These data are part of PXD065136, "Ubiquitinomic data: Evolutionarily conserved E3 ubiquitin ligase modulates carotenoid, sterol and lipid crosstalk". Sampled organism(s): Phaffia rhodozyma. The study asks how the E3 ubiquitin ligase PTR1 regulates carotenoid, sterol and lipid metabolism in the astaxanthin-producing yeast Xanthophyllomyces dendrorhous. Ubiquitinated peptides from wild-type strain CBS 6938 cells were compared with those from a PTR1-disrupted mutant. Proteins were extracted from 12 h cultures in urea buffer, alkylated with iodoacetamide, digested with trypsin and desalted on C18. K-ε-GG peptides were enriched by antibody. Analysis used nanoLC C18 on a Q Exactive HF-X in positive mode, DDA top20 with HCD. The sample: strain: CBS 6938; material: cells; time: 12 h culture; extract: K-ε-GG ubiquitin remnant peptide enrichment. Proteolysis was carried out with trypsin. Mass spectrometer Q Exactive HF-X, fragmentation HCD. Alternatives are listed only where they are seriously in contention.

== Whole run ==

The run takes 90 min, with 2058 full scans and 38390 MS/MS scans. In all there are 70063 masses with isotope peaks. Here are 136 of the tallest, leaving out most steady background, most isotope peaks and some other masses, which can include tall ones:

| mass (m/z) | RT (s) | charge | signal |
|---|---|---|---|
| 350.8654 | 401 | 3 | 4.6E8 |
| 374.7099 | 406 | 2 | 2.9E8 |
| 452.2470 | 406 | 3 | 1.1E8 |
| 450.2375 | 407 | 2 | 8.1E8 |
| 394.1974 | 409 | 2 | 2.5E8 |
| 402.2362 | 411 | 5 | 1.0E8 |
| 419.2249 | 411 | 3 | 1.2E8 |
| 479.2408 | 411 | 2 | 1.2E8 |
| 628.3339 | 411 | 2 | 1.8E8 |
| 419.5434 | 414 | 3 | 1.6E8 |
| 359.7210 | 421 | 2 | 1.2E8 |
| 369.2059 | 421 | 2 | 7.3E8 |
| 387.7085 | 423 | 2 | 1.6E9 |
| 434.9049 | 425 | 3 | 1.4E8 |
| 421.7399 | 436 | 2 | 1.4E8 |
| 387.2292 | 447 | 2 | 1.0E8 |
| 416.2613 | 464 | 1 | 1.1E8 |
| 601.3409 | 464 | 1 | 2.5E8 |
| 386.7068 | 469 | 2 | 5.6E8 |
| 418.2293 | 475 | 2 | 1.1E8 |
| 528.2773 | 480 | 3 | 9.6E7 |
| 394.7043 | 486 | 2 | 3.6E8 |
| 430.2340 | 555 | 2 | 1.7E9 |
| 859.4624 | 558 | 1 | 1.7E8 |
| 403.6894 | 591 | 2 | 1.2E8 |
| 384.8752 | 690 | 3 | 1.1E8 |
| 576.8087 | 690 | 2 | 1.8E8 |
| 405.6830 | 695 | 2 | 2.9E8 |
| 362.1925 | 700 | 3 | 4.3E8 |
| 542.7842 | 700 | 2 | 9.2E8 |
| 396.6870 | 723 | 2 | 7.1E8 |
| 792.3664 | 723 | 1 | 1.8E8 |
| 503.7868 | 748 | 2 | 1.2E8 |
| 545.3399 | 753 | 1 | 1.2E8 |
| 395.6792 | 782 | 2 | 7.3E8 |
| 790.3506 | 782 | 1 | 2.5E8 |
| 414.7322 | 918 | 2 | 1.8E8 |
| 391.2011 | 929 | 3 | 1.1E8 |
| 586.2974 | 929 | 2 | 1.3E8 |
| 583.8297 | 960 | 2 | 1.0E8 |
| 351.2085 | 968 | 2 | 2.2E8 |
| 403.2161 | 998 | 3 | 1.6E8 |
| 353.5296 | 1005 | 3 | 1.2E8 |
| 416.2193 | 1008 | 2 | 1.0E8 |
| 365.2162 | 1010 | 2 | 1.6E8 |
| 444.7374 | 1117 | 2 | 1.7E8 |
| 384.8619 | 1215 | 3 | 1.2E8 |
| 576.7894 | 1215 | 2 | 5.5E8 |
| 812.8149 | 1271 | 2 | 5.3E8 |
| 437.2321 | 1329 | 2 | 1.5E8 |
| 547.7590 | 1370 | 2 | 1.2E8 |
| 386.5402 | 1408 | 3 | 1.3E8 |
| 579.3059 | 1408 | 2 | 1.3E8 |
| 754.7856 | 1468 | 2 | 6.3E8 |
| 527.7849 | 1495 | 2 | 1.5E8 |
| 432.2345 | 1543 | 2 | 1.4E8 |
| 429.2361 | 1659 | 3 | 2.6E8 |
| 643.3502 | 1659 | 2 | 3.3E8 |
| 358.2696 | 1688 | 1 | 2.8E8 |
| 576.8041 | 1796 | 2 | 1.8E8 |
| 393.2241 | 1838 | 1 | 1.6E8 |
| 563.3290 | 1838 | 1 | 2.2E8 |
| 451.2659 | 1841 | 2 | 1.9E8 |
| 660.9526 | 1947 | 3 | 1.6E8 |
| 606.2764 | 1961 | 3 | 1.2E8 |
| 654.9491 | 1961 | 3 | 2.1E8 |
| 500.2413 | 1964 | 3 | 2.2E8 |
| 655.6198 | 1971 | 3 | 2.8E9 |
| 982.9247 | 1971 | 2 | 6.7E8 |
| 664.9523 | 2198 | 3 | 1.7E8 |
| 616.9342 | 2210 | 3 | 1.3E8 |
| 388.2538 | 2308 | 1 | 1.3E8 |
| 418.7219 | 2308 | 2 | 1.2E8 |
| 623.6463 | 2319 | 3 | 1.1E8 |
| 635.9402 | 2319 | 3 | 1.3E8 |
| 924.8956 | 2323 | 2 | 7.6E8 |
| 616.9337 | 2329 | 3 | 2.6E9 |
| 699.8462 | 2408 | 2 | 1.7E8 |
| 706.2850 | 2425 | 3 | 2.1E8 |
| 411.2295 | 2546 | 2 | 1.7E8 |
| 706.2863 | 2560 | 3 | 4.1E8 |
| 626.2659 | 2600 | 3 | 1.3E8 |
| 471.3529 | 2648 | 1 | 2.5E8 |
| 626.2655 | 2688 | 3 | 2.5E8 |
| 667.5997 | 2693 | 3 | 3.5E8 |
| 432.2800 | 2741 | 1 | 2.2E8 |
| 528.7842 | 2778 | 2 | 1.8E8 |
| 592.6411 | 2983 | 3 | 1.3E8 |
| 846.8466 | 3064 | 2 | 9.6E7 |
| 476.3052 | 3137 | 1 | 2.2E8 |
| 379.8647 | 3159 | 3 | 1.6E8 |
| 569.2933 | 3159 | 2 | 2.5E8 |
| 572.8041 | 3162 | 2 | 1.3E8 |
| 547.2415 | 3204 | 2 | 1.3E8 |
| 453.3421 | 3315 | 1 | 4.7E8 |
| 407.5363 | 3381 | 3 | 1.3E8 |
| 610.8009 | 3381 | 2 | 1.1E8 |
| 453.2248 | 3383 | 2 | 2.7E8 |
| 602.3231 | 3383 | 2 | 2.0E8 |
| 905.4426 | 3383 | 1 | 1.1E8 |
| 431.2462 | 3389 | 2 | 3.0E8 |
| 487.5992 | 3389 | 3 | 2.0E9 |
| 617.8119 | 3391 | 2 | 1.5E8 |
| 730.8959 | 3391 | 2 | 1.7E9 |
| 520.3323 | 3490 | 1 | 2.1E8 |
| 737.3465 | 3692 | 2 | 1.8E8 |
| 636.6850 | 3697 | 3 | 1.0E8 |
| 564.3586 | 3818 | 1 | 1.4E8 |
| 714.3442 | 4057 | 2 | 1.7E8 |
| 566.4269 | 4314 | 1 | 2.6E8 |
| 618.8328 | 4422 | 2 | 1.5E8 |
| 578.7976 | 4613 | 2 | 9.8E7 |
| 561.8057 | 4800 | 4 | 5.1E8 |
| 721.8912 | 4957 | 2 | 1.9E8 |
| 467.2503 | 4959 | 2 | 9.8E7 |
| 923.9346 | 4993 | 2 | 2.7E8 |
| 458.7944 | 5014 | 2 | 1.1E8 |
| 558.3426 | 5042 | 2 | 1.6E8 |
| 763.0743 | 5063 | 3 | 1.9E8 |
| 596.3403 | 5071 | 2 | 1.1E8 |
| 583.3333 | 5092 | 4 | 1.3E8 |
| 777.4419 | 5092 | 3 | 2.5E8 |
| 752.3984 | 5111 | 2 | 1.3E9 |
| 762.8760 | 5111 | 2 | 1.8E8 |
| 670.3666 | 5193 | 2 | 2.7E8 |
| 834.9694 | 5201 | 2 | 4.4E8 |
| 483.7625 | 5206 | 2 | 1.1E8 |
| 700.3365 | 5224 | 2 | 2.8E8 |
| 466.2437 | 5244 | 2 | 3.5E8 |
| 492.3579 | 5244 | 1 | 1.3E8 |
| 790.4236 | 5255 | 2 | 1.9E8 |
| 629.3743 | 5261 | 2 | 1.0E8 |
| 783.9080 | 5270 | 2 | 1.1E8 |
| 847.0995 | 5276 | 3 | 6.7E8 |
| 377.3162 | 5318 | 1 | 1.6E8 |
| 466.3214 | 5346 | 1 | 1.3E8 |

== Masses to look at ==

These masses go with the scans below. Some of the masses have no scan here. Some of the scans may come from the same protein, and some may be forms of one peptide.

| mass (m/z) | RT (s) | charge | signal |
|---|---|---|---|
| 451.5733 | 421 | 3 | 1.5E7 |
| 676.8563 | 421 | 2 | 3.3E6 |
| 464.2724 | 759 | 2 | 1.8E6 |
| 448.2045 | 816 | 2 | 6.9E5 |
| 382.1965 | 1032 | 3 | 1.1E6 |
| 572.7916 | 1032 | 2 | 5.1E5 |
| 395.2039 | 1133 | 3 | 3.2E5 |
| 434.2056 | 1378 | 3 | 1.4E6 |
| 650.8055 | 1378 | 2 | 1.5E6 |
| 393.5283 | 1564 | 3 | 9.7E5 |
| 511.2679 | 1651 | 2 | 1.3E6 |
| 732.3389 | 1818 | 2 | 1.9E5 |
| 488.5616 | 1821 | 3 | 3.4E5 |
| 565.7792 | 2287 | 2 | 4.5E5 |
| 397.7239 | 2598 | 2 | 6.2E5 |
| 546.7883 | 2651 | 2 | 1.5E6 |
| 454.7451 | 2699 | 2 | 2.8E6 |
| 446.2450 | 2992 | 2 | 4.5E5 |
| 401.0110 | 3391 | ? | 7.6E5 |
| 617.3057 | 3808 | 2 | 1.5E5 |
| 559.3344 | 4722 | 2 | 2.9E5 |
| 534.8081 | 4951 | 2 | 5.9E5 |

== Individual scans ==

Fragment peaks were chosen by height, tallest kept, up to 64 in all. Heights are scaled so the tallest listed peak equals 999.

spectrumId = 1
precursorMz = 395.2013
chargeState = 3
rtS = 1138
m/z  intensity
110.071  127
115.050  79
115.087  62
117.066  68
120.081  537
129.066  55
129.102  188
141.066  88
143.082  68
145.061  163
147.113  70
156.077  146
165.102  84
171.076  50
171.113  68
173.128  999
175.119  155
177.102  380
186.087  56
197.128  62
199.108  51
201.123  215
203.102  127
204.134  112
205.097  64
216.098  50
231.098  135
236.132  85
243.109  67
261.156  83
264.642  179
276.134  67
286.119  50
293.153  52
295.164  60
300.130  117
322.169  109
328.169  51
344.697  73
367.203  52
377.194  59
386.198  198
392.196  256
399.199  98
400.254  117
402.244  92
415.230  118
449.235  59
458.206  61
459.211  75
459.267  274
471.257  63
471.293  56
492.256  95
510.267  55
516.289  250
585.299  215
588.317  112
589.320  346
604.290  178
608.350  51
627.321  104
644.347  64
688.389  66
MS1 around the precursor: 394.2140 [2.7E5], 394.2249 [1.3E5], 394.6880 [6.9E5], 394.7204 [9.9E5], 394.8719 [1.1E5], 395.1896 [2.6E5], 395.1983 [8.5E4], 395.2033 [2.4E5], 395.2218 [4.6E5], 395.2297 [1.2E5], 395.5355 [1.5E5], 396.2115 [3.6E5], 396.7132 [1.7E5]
Call: SGAAASMHAPVGK (strong)
From: Adaptor protein Enigma and related PDZ-LIM proteins (A0A0F7SKN1, Phaffia rhodozyma)
Peaks accounted for:
H immonium	110.071
a2	117.066
y1-H2O	129.102
b2	145.061
y1	147.113
y2	204.134
b3	216.098
y4	400.254
y9^2	449.235
y5	471.293
y6	608.350

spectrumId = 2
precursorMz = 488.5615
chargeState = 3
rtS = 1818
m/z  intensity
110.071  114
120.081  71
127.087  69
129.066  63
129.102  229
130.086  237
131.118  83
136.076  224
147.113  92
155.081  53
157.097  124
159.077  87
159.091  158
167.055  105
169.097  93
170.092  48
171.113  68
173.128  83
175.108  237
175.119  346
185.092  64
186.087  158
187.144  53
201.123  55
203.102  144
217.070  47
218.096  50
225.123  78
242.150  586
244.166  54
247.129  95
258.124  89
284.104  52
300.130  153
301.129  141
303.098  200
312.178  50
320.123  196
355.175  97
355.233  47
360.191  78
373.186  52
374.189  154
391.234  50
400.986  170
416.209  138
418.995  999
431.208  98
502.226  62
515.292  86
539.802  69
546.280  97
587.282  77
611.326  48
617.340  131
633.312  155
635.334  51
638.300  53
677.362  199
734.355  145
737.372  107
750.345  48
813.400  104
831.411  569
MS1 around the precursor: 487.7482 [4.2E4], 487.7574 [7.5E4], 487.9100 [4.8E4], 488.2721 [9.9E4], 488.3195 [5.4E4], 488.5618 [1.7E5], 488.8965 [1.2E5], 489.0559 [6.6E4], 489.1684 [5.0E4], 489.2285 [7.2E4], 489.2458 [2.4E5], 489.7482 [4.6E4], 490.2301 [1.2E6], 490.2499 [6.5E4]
Call: TTGQNMPTSSFHR (very strong)
From: Adaptor protein Enigma and related PDZ-LIM proteins (A0A0F7SKN1, Phaffia rhodozyma)
Peaks accounted for:
H immonium	110.071
F immonium	120.081
a2	175.108
y1	175.119
b2-H2O	185.092
b2	203.102
internal GQN	300.130
y2	312.178
y7^2	416.209
b5	502.226
y4	546.280
y5	633.312
y6	734.355
y7-H2O	813.400
y7	831.411

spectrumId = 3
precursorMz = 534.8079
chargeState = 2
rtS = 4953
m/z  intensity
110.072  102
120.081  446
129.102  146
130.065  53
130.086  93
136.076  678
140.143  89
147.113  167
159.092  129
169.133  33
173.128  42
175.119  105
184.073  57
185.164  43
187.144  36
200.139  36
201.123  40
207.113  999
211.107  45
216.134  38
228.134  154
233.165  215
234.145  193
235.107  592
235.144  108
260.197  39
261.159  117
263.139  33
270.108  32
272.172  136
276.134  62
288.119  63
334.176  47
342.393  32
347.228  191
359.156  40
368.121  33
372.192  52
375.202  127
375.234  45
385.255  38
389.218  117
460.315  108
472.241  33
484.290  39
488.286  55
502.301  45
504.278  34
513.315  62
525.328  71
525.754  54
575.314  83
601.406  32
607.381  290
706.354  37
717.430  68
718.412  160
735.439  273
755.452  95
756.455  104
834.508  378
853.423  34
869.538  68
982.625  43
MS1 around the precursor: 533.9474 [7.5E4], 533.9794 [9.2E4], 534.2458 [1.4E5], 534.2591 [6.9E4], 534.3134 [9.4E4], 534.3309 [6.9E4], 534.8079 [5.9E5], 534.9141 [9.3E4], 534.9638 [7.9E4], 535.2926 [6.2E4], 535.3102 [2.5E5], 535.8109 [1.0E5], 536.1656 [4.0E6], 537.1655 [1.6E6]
Call: AYVQFLLSK (very strong)
From: Cytoskeleton assembly control protein (A0A0F7SEG5, Phaffia rhodozyma)
Peaks accounted for:
F immonium	120.081
y1-H2O	129.102
y1-NH3	130.086
Y immonium	136.076
y1	147.113
internal LS-CO	173.128
internal VQ-CO	200.139
internal LS	201.123
a2	207.113
y2-H2O	216.134
internal VQ	228.134
internal FL-CO	233.165
y2	234.145
b2	235.107
internal YV-CO	235.144
internal FL	261.159
internal YV	263.139
internal QF	276.134
b3	334.176
y3	347.228
internal VQF	375.202
internal QFL	389.218
y4	460.315
internal VQFL	488.286
internal QFLL	502.301
y5	607.381
y6-H2O	717.430
y6-NH3	718.412
y6	735.439
y7	834.508

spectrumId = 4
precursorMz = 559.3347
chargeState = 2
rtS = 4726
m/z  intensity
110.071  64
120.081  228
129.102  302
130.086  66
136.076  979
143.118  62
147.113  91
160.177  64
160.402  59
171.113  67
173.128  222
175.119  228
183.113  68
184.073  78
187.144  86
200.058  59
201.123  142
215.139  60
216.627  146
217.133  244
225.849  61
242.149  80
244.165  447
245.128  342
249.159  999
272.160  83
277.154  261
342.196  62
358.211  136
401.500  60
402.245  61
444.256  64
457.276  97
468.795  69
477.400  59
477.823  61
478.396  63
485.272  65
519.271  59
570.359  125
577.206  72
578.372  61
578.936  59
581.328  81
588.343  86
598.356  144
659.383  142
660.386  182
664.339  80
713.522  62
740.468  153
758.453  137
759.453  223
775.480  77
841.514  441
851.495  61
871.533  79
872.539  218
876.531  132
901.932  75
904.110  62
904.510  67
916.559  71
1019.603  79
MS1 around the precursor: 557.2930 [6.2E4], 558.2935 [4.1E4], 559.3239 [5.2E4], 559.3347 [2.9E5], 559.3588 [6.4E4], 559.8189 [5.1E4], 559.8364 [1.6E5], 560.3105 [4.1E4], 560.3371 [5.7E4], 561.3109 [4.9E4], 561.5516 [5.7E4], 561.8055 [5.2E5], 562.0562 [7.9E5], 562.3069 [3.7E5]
Call: YLTGLINVPK (very strong)
From: Cytoskeleton assembly control protein (A0A0F7SEG5, Phaffia rhodozyma)
Peaks accounted for:
y1-H2O	129.102
y1-NH3	130.086
Y immonium	136.076
y1	147.113
y2	244.165
a2	249.159
internal LTG	272.160
b2	277.154
y4	457.276
y9-H2O^2	468.795
y5	570.359
y7	740.468
y8	841.514

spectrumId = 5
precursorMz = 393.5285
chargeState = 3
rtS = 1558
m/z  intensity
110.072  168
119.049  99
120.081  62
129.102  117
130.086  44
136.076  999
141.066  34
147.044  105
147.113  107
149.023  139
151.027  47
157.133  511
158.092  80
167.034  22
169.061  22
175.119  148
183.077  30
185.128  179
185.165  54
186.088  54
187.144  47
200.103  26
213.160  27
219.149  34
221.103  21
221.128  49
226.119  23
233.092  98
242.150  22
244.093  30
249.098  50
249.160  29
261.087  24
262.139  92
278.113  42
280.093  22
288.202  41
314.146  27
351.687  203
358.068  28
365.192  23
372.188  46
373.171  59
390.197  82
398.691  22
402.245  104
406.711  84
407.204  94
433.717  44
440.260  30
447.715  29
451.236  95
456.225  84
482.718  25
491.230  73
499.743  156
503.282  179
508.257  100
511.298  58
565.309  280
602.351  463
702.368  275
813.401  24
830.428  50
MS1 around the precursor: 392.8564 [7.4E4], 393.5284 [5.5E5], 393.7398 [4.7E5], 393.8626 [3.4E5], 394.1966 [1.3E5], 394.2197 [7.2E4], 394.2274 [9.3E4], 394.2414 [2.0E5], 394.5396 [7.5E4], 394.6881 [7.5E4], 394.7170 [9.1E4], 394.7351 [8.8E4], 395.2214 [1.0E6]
Call: YNAQHYNLR (very strong)
From: Cytoskeleton assembly control protein (A0A0F7SEG5, Phaffia rhodozyma)
Peaks accounted for:
H immonium	110.072
Y immonium	136.076
y1-NH3	158.092
y1	175.119
internal NA	186.088
internal AQ	200.103
b2-NH3	261.087
b2	278.113
y2	288.202
internal NAQ	314.146
y5^2	351.687
y3	402.245
y6-NH3^2	407.204
y7^2	451.236
y8-NH3^2	499.743
y8^2	508.257
y4	565.309
y5	702.368
y6-NH3	813.401
y6	830.428

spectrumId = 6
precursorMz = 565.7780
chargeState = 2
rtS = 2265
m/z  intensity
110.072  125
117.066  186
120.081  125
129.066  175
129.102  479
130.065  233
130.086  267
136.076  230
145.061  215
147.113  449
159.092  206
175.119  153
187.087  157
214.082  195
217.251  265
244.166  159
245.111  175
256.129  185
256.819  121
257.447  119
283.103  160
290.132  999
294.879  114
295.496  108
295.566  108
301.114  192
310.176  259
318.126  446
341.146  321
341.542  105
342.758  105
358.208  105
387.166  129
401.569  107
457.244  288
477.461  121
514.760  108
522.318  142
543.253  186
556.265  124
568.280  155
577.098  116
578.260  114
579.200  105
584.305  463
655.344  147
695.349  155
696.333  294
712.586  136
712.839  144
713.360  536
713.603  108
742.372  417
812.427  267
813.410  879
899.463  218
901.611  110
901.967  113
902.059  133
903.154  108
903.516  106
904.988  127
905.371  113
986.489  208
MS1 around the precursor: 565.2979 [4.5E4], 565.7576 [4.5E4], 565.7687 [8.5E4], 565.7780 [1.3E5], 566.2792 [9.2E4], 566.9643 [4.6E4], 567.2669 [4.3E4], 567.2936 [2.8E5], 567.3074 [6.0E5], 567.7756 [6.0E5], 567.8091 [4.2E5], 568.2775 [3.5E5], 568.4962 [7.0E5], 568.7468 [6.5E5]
Call: GSSSVQQFYK (very strong)
From: Cytoskeleton assembly control protein (A0A0F7SEG5, Phaffia rhodozyma)
Peaks accounted for:
a2	117.066
F immonium	120.081
y1-H2O	129.102
y1-NH3	130.086
Y immonium	136.076
b2	145.061
y1	147.113
b3-H2O	214.082
b4-H2O	301.114
y2	310.176
y3	457.244
y4-NH3	568.280
y5-NH3	696.333
y5	713.360
y6	812.427
y7	899.463
y8	986.489

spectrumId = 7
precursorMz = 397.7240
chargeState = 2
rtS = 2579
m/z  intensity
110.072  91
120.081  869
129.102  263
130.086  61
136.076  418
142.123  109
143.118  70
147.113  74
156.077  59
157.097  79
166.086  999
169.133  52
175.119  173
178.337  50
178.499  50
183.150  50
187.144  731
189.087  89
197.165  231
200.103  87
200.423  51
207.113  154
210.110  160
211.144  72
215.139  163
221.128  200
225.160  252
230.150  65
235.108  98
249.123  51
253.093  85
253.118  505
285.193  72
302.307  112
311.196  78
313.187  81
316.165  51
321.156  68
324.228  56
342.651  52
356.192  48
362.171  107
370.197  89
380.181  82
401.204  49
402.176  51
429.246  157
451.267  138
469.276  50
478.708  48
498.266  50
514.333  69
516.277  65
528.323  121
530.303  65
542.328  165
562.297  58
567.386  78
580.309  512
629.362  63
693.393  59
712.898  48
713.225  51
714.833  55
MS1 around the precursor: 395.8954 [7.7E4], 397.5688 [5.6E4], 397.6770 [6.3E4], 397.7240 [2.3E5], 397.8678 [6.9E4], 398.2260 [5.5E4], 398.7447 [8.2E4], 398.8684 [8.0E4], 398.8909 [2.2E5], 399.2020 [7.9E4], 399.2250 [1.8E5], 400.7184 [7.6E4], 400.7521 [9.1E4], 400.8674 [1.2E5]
Call: TKGAAISF (moderate)
From: Large ribosomal subunit protein eL42 (RPL44, O59870, Phaffia rhodozyma), if the peptide is right
Peaks accounted for:
F immonium	120.081
y1	166.086
internal GAA	200.103
b2	230.150
y2-H2O	235.108
y2	253.118
internal GAAI	313.187
b5	429.246
a6	514.333
b6	542.328
b7	629.362
y7	693.393

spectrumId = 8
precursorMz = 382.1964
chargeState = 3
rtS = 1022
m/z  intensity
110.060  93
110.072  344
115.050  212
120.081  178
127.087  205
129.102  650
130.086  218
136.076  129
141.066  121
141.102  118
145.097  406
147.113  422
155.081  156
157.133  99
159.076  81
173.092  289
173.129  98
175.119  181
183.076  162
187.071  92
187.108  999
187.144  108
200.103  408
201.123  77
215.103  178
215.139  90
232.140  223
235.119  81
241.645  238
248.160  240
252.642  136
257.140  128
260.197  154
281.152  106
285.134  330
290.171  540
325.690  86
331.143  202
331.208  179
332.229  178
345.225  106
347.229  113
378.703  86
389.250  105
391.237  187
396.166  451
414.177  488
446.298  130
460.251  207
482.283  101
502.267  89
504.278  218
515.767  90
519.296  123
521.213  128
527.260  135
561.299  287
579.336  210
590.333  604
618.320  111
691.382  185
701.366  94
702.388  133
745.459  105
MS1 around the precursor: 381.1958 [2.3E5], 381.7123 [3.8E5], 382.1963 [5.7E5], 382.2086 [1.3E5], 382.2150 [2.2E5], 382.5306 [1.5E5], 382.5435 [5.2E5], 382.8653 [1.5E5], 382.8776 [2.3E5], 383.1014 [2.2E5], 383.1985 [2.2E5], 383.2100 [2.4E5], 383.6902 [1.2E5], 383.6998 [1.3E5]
Call: HFELGGDK[GG]K (very strong)
From: Large ribosomal subunit protein eL42 (RPL44, O59870, Phaffia rhodozyma)
Peaks accounted for:
H immonium	110.072
F immonium	120.081
y1-H2O	129.102
y1-NH3	130.086
y1	147.113
y3^2	252.642
a2	257.140
y4^2	281.152
b2	285.134
y2	389.250
b3-H2O	396.166
b3	414.177
y3	504.278
b4	527.260
y4	561.299
y5	618.320
Likely co-fragmented peptide: ATAQMLK/2 at m/z 381.71, with b2 173.092, y2 260.197, y3 391.237, y4 519.296, y5 590.333, y6 691.382

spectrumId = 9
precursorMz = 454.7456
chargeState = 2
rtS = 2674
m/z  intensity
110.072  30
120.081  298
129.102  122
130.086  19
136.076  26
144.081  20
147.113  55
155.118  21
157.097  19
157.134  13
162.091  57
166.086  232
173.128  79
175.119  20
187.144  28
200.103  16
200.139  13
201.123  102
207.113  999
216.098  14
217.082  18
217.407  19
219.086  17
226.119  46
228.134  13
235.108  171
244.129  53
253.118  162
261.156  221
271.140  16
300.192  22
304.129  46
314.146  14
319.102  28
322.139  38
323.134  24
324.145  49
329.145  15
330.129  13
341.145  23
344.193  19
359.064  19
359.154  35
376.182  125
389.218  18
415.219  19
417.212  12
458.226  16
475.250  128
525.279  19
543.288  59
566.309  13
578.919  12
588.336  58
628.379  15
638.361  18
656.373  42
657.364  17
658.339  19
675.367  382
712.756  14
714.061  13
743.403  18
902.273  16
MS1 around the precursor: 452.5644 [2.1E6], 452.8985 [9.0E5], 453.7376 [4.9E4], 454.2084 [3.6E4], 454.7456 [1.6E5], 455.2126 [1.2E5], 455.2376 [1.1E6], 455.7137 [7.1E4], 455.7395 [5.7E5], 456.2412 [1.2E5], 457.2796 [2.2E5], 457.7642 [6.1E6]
Call: TK[GG]GAAISF (very strong)
From: Large ribosomal subunit protein eL42 (RPL44, O59870, Phaffia rhodozyma)
Peaks accounted for:
F immonium	120.081
y1	166.086
internal GAA	200.103
y2-H2O	235.108
y2	253.118
b2	344.193
b5-H2O	525.279
b5	543.288
a6	628.379
b6-H2O	638.361
b6	656.373
b7	743.403
Likely co-fragmented peptide: SFSLVDNK/2 at m/z 455.24, with y1 147.113, y2 261.156, b3 322.139, y3 376.182, y4 475.250, y5 588.336, y6 675.367

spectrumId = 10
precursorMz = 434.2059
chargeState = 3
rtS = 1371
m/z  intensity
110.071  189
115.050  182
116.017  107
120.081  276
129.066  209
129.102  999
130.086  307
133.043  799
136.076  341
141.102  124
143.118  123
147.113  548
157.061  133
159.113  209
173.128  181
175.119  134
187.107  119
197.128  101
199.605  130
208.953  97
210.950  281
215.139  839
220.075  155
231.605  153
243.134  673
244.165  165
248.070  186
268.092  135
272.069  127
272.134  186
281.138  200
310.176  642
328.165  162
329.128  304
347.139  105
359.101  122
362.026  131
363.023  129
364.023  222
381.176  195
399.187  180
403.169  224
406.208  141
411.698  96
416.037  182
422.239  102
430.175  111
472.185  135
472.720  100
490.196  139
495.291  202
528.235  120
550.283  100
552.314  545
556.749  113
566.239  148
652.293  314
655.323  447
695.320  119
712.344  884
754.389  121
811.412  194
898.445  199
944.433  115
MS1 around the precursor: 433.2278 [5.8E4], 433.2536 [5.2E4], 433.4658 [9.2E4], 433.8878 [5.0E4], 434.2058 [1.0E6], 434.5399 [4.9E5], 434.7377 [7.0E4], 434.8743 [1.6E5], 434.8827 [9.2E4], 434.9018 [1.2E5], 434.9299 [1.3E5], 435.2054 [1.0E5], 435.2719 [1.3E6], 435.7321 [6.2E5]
Call: LEC[Carbamidomethyl]SVC[Carbamidomethyl]K[GG]YK (very strong)
From: Large ribosomal subunit protein eL42 (RPL44, O59870, Phaffia rhodozyma)
Peaks accounted for:
y1-H2O	129.102
y1-NH3	130.086
C(cam) immonium	133.043
Y immonium	136.076
y1	147.113
a2	215.139
b2	243.134
y2	310.176
internal C[Carbamidomethyl]SV-H2O	329.128
internal C[Carbamidomethyl]SV	347.139
y5^2	406.208
b4-H2O	472.185
b4	490.196
y3	552.314
internal C[Carbamidomethyl]K[GG]Y	566.239
y4-NH3	695.320
y4	712.344
y5	811.412
y6	898.445

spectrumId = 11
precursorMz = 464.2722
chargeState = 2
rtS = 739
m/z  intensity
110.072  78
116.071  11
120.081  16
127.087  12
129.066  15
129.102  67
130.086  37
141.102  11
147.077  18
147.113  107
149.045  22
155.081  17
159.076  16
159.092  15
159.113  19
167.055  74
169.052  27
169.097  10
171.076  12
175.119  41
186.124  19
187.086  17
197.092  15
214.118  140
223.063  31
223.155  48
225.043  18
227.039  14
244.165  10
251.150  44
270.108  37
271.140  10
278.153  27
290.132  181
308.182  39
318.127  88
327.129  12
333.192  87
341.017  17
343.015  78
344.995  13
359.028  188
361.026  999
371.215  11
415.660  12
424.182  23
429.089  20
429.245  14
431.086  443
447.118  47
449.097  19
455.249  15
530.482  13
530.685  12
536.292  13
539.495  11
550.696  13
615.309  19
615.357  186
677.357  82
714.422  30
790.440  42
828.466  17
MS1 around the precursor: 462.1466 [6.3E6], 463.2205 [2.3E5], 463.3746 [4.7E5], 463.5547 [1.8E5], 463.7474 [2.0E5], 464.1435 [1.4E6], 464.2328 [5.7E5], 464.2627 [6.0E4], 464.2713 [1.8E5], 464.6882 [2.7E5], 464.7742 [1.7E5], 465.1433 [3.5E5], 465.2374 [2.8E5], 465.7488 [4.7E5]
Call: VNVPK[GG]TR (strong)
From: Large ribosomal subunit protein eL42 (RPL44, O59870, Phaffia rhodozyma)
Peaks accounted for:
y1	175.119
a2	186.124
b2-NH3	197.092
b2	214.118
y4^2	308.182
y4	615.357
y5	714.422
y6	828.466

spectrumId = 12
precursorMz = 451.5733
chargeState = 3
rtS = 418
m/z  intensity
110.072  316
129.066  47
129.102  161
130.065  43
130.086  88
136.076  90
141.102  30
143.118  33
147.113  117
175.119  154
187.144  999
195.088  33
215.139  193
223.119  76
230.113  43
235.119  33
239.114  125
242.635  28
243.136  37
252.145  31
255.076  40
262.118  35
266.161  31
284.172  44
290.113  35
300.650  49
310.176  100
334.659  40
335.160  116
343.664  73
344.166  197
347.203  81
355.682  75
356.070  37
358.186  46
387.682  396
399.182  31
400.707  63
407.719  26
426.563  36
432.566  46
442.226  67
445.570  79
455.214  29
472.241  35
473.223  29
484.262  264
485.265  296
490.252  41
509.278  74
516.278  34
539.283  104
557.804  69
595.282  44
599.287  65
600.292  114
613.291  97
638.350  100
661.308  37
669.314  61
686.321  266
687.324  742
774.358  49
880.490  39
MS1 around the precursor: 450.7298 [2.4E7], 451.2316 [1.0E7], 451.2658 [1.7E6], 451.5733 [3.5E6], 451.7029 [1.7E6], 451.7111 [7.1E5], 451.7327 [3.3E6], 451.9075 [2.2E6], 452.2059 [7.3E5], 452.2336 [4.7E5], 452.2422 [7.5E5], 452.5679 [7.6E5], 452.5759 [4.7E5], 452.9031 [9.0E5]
Call: HTPHK[GG]VTQYK (very strong)
From: Large ribosomal subunit protein eL42 (RPL44, O59870, Phaffia rhodozyma)
Peaks accounted for:
H immonium	110.072
y1-H2O	129.102
y1-NH3	130.086
Y immonium	136.076
y1	147.113
b2	239.114
y2	310.176
b5^2	358.186
b6^2	407.719
prec-H2O^3	445.570
b4-H2O	455.214
b4	473.223
y7^2	509.278
y4	539.283
y8^2	557.804
y5	638.350
y6	880.490

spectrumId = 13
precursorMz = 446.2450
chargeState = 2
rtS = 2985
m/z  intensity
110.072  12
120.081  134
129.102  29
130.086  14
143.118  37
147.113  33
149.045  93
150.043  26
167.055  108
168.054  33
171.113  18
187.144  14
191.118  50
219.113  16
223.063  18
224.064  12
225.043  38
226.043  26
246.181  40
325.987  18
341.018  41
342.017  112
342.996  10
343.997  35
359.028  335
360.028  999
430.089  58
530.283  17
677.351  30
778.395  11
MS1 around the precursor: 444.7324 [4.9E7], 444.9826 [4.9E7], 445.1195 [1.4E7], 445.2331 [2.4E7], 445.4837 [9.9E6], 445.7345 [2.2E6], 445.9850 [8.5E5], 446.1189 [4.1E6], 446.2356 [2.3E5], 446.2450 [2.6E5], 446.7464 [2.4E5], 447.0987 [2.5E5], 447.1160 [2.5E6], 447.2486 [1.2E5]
Call: LTFAHFR (strong)
From: Cytoskeleton assembly control protein (A0A0F7SEG5, Phaffia rhodozyma)
Peaks accounted for:
H immonium	110.072
F immonium	120.081
a2	187.144
y4	530.283
y5	677.351
y6	778.395

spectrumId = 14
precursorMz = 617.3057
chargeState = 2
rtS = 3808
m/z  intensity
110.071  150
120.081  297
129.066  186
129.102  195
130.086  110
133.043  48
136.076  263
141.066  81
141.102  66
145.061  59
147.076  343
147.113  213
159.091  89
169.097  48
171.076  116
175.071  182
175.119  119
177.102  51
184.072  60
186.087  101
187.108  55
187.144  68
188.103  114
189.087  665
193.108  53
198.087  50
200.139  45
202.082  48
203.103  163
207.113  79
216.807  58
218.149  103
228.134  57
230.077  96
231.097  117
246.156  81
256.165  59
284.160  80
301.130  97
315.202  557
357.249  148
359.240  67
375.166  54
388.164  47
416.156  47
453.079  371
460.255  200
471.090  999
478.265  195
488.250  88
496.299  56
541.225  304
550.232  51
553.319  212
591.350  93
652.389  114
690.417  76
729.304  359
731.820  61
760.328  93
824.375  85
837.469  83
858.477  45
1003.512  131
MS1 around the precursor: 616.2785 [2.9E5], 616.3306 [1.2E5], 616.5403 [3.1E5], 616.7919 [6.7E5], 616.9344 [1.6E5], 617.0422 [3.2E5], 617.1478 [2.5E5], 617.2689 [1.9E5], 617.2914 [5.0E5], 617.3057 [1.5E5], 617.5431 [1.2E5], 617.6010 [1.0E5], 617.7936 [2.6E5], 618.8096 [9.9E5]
Call: TESMDALEPLK (strong)
From: Cytoskeleton assembly control protein (A0A0F7SEG5, Phaffia rhodozyma)
Peaks accounted for:
y1-H2O	129.102
y1-NH3	130.086
y1	147.113
a2	203.103
b2	231.097
y3	357.249
y9	1003.512

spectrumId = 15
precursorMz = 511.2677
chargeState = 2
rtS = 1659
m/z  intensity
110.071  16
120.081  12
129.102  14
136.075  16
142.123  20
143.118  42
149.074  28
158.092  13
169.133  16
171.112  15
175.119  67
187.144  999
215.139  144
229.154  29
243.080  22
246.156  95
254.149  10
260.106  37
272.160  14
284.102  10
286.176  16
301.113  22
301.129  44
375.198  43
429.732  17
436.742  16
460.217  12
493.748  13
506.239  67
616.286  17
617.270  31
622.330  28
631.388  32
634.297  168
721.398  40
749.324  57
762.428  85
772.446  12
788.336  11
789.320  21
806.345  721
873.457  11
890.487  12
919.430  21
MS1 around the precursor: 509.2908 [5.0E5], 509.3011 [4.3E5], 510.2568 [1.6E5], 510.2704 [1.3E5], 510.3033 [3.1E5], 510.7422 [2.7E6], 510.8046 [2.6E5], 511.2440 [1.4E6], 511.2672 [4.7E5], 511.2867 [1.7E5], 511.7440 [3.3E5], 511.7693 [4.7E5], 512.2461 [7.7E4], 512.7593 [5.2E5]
Call: MQMTLK[GG]R (strong)
From: Large ribosomal subunit protein eL42 (RPL44, O59870, Phaffia rhodozyma)
Peaks accounted for:
y1-NH3	158.092
y1	175.119
b2-NH3	243.080
b2	260.106
y6-H2O^2	436.742
y4	631.388
y5	762.428
y6-NH3	873.457
y6	890.487
Likely co-fragmented peptide: TLGDQMEAR/2 at m/z 510.74, with b2 215.139, y2 246.156, b3 272.160, y3 375.198, y4 506.239, y5 634.297, y6 749.324, y7 806.345, y8 919.430

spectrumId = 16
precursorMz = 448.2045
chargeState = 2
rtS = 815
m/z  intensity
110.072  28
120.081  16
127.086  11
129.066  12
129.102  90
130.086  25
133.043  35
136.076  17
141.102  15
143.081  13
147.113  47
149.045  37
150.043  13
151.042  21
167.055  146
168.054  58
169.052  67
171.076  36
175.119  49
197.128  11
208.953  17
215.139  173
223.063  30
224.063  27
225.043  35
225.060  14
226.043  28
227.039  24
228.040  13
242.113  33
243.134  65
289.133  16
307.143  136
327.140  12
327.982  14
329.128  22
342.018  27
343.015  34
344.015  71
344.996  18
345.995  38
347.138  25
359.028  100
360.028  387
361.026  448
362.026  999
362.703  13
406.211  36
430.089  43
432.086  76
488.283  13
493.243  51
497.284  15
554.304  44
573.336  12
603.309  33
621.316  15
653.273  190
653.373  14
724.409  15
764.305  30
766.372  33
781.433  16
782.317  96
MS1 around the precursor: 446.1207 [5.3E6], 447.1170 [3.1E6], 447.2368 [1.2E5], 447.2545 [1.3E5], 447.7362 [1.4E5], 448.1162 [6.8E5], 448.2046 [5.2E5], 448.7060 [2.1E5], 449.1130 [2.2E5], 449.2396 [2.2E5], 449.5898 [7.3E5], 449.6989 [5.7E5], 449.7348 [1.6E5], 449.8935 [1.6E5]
Against scan 10, this peptide measures about 405.20 Da lighter. The peaks in common include that scan's b2 and y1. Moved by the same mass: scan 10's y4 to 307.143 (y2 here), y5 to 406.211 (y3 here), y6 to 493.243 (y4 here).
Call: LEC[Carbamidomethyl]SVC[Carbamidomethyl]K (very strong)
From: Large ribosomal subunit protein eL42 (RPL44, O59870, Phaffia rhodozyma)
Peaks accounted for:
y1-H2O	129.102
y1-NH3	130.086
C(cam) immonium	133.043
y1	147.113
a2	215.139
b2	243.134
y2-H2O	289.133
y2	307.143
y5^2	327.140
internal C[Carbamidomethyl]SV-H2O	329.128
internal C[Carbamidomethyl]SV	347.138
y3	406.211
y4	493.243
y5	653.273
y6-H2O	764.305
y6	782.317

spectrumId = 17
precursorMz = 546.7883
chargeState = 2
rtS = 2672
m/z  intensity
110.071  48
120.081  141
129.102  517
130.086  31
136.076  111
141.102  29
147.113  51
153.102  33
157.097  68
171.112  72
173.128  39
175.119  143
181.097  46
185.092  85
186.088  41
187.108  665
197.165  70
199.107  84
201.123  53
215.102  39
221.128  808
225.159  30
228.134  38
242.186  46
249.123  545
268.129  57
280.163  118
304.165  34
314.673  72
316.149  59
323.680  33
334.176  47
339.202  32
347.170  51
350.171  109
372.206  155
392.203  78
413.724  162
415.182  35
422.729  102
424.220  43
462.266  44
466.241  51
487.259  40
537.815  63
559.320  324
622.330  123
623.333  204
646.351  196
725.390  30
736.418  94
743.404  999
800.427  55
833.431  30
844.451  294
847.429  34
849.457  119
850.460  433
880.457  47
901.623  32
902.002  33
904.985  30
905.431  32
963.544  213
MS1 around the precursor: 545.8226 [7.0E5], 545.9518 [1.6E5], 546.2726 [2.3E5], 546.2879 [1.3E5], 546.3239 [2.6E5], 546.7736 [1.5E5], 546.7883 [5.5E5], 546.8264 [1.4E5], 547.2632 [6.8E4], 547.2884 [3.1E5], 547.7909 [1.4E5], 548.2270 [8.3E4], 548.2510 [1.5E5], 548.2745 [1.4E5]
Call: TFTPSPSLSR (very strong)
From: Adaptor protein Enigma and related PDZ-LIM proteins (A0A0F7SKN1, Phaffia rhodozyma)
Peaks accounted for:
F immonium	120.081
internal PS-CO	157.097
internal TP-CO	171.112
internal SL-CO	173.128
y1	175.119
internal TP-H2O	181.097
internal PS	185.092
internal TP	199.107
internal SL	201.123
a2	221.128
b2	249.123
y5^2	280.163
y6-H2O^2	314.673
y6^2	323.680
b3	350.171
y7^2	372.206
y8-H2O^2	413.724
y8^2	422.729
y4	462.266
y9-H2O^2	487.259
y5	559.320
y6	646.351
y7-H2O	725.390
y7	743.404
y8	844.451

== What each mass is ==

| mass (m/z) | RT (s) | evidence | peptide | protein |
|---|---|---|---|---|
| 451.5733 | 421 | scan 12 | HTPHK[GG]VTQYK | RPL44 |
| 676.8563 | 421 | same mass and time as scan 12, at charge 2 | HTPHK[GG]VTQYK | RPL44 |
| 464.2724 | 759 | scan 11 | VNVPK[GG]TR | RPL44 |
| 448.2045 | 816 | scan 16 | LEC[Carbamidomethyl]SVC[Carbamidomethyl]K | RPL44 |
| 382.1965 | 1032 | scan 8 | HFELGGDK[GG]K | RPL44 |
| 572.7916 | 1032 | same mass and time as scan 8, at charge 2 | HFELGGDK[GG]K | RPL44 |
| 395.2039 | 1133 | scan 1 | SGAAASMHAPVGK | Adaptor protein Enigma and related PDZ-LIM proteins (A0A0F7SKN1) |
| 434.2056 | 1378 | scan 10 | LEC[Carbamidomethyl]SVC[Carbamidomethyl]K[GG]YK | RPL44 |
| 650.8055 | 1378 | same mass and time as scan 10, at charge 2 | LEC[Carbamidomethyl]SVC[Carbamidomethyl]K[GG]YK | RPL44 |
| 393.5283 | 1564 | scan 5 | YNAQHYNLR | Cytoskeleton assembly control protein (A0A0F7SEG5) |
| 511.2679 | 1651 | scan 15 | MQMTLK[GG]R | RPL44 |
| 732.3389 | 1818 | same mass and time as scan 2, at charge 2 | TTGQNMPTSSFHR | Adaptor protein Enigma and related PDZ-LIM proteins (A0A0F7SKN1) |
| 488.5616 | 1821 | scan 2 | TTGQNMPTSSFHR | Adaptor protein Enigma and related PDZ-LIM proteins (A0A0F7SKN1) |
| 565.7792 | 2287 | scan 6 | GSSSVQQFYK | Cytoskeleton assembly control protein (A0A0F7SEG5) |
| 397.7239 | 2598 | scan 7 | TKGAAISF (uncertain) | RPL44, if the peptide is right |
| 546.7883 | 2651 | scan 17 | TFTPSPSLSR | Adaptor protein Enigma and related PDZ-LIM proteins (A0A0F7SKN1) |
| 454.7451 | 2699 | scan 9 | TK[GG]GAAISF | RPL44 |
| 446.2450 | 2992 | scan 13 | LTFAHFR | Cytoskeleton assembly control protein (A0A0F7SEG5) |
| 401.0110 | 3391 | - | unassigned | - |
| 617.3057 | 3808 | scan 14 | TESMDALEPLK | Cytoskeleton assembly control protein (A0A0F7SEG5) |
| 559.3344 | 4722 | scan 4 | YLTGLINVPK | Cytoskeleton assembly control protein (A0A0F7SEG5) |
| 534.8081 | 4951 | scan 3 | AYVQFLLSK | Cytoskeleton assembly control protein (A0A0F7SEG5) |

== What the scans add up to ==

- Scans 1, 2 and 17: 3 peptides of Adaptor protein Enigma and related PDZ-LIM proteins (A0A0F7SKN1, Phaffia rhodozyma). These scans cover residues 130-142, 388-397 and 906-918 of its 1426 residues.
- Scans 3, 4, 5, 6, 13 and 14: 6 peptides of Cytoskeleton assembly control protein (A0A0F7SEG5, Phaffia rhodozyma). These scans cover residues 151-159, 210-216, 253-263, 266-274, 285-294 and 930-939 of its 1089 residues.
- Scans 8, 9, 10, 11, 12, 15 and 16: 7 peptides of Large ribosomal subunit protein eL42 (RPL44, O59870, Phaffia rhodozyma). These scans cover residues 2-8, 20-29, 72-87 and 90-106 of its 106 residues. Scan 7 may belong here too.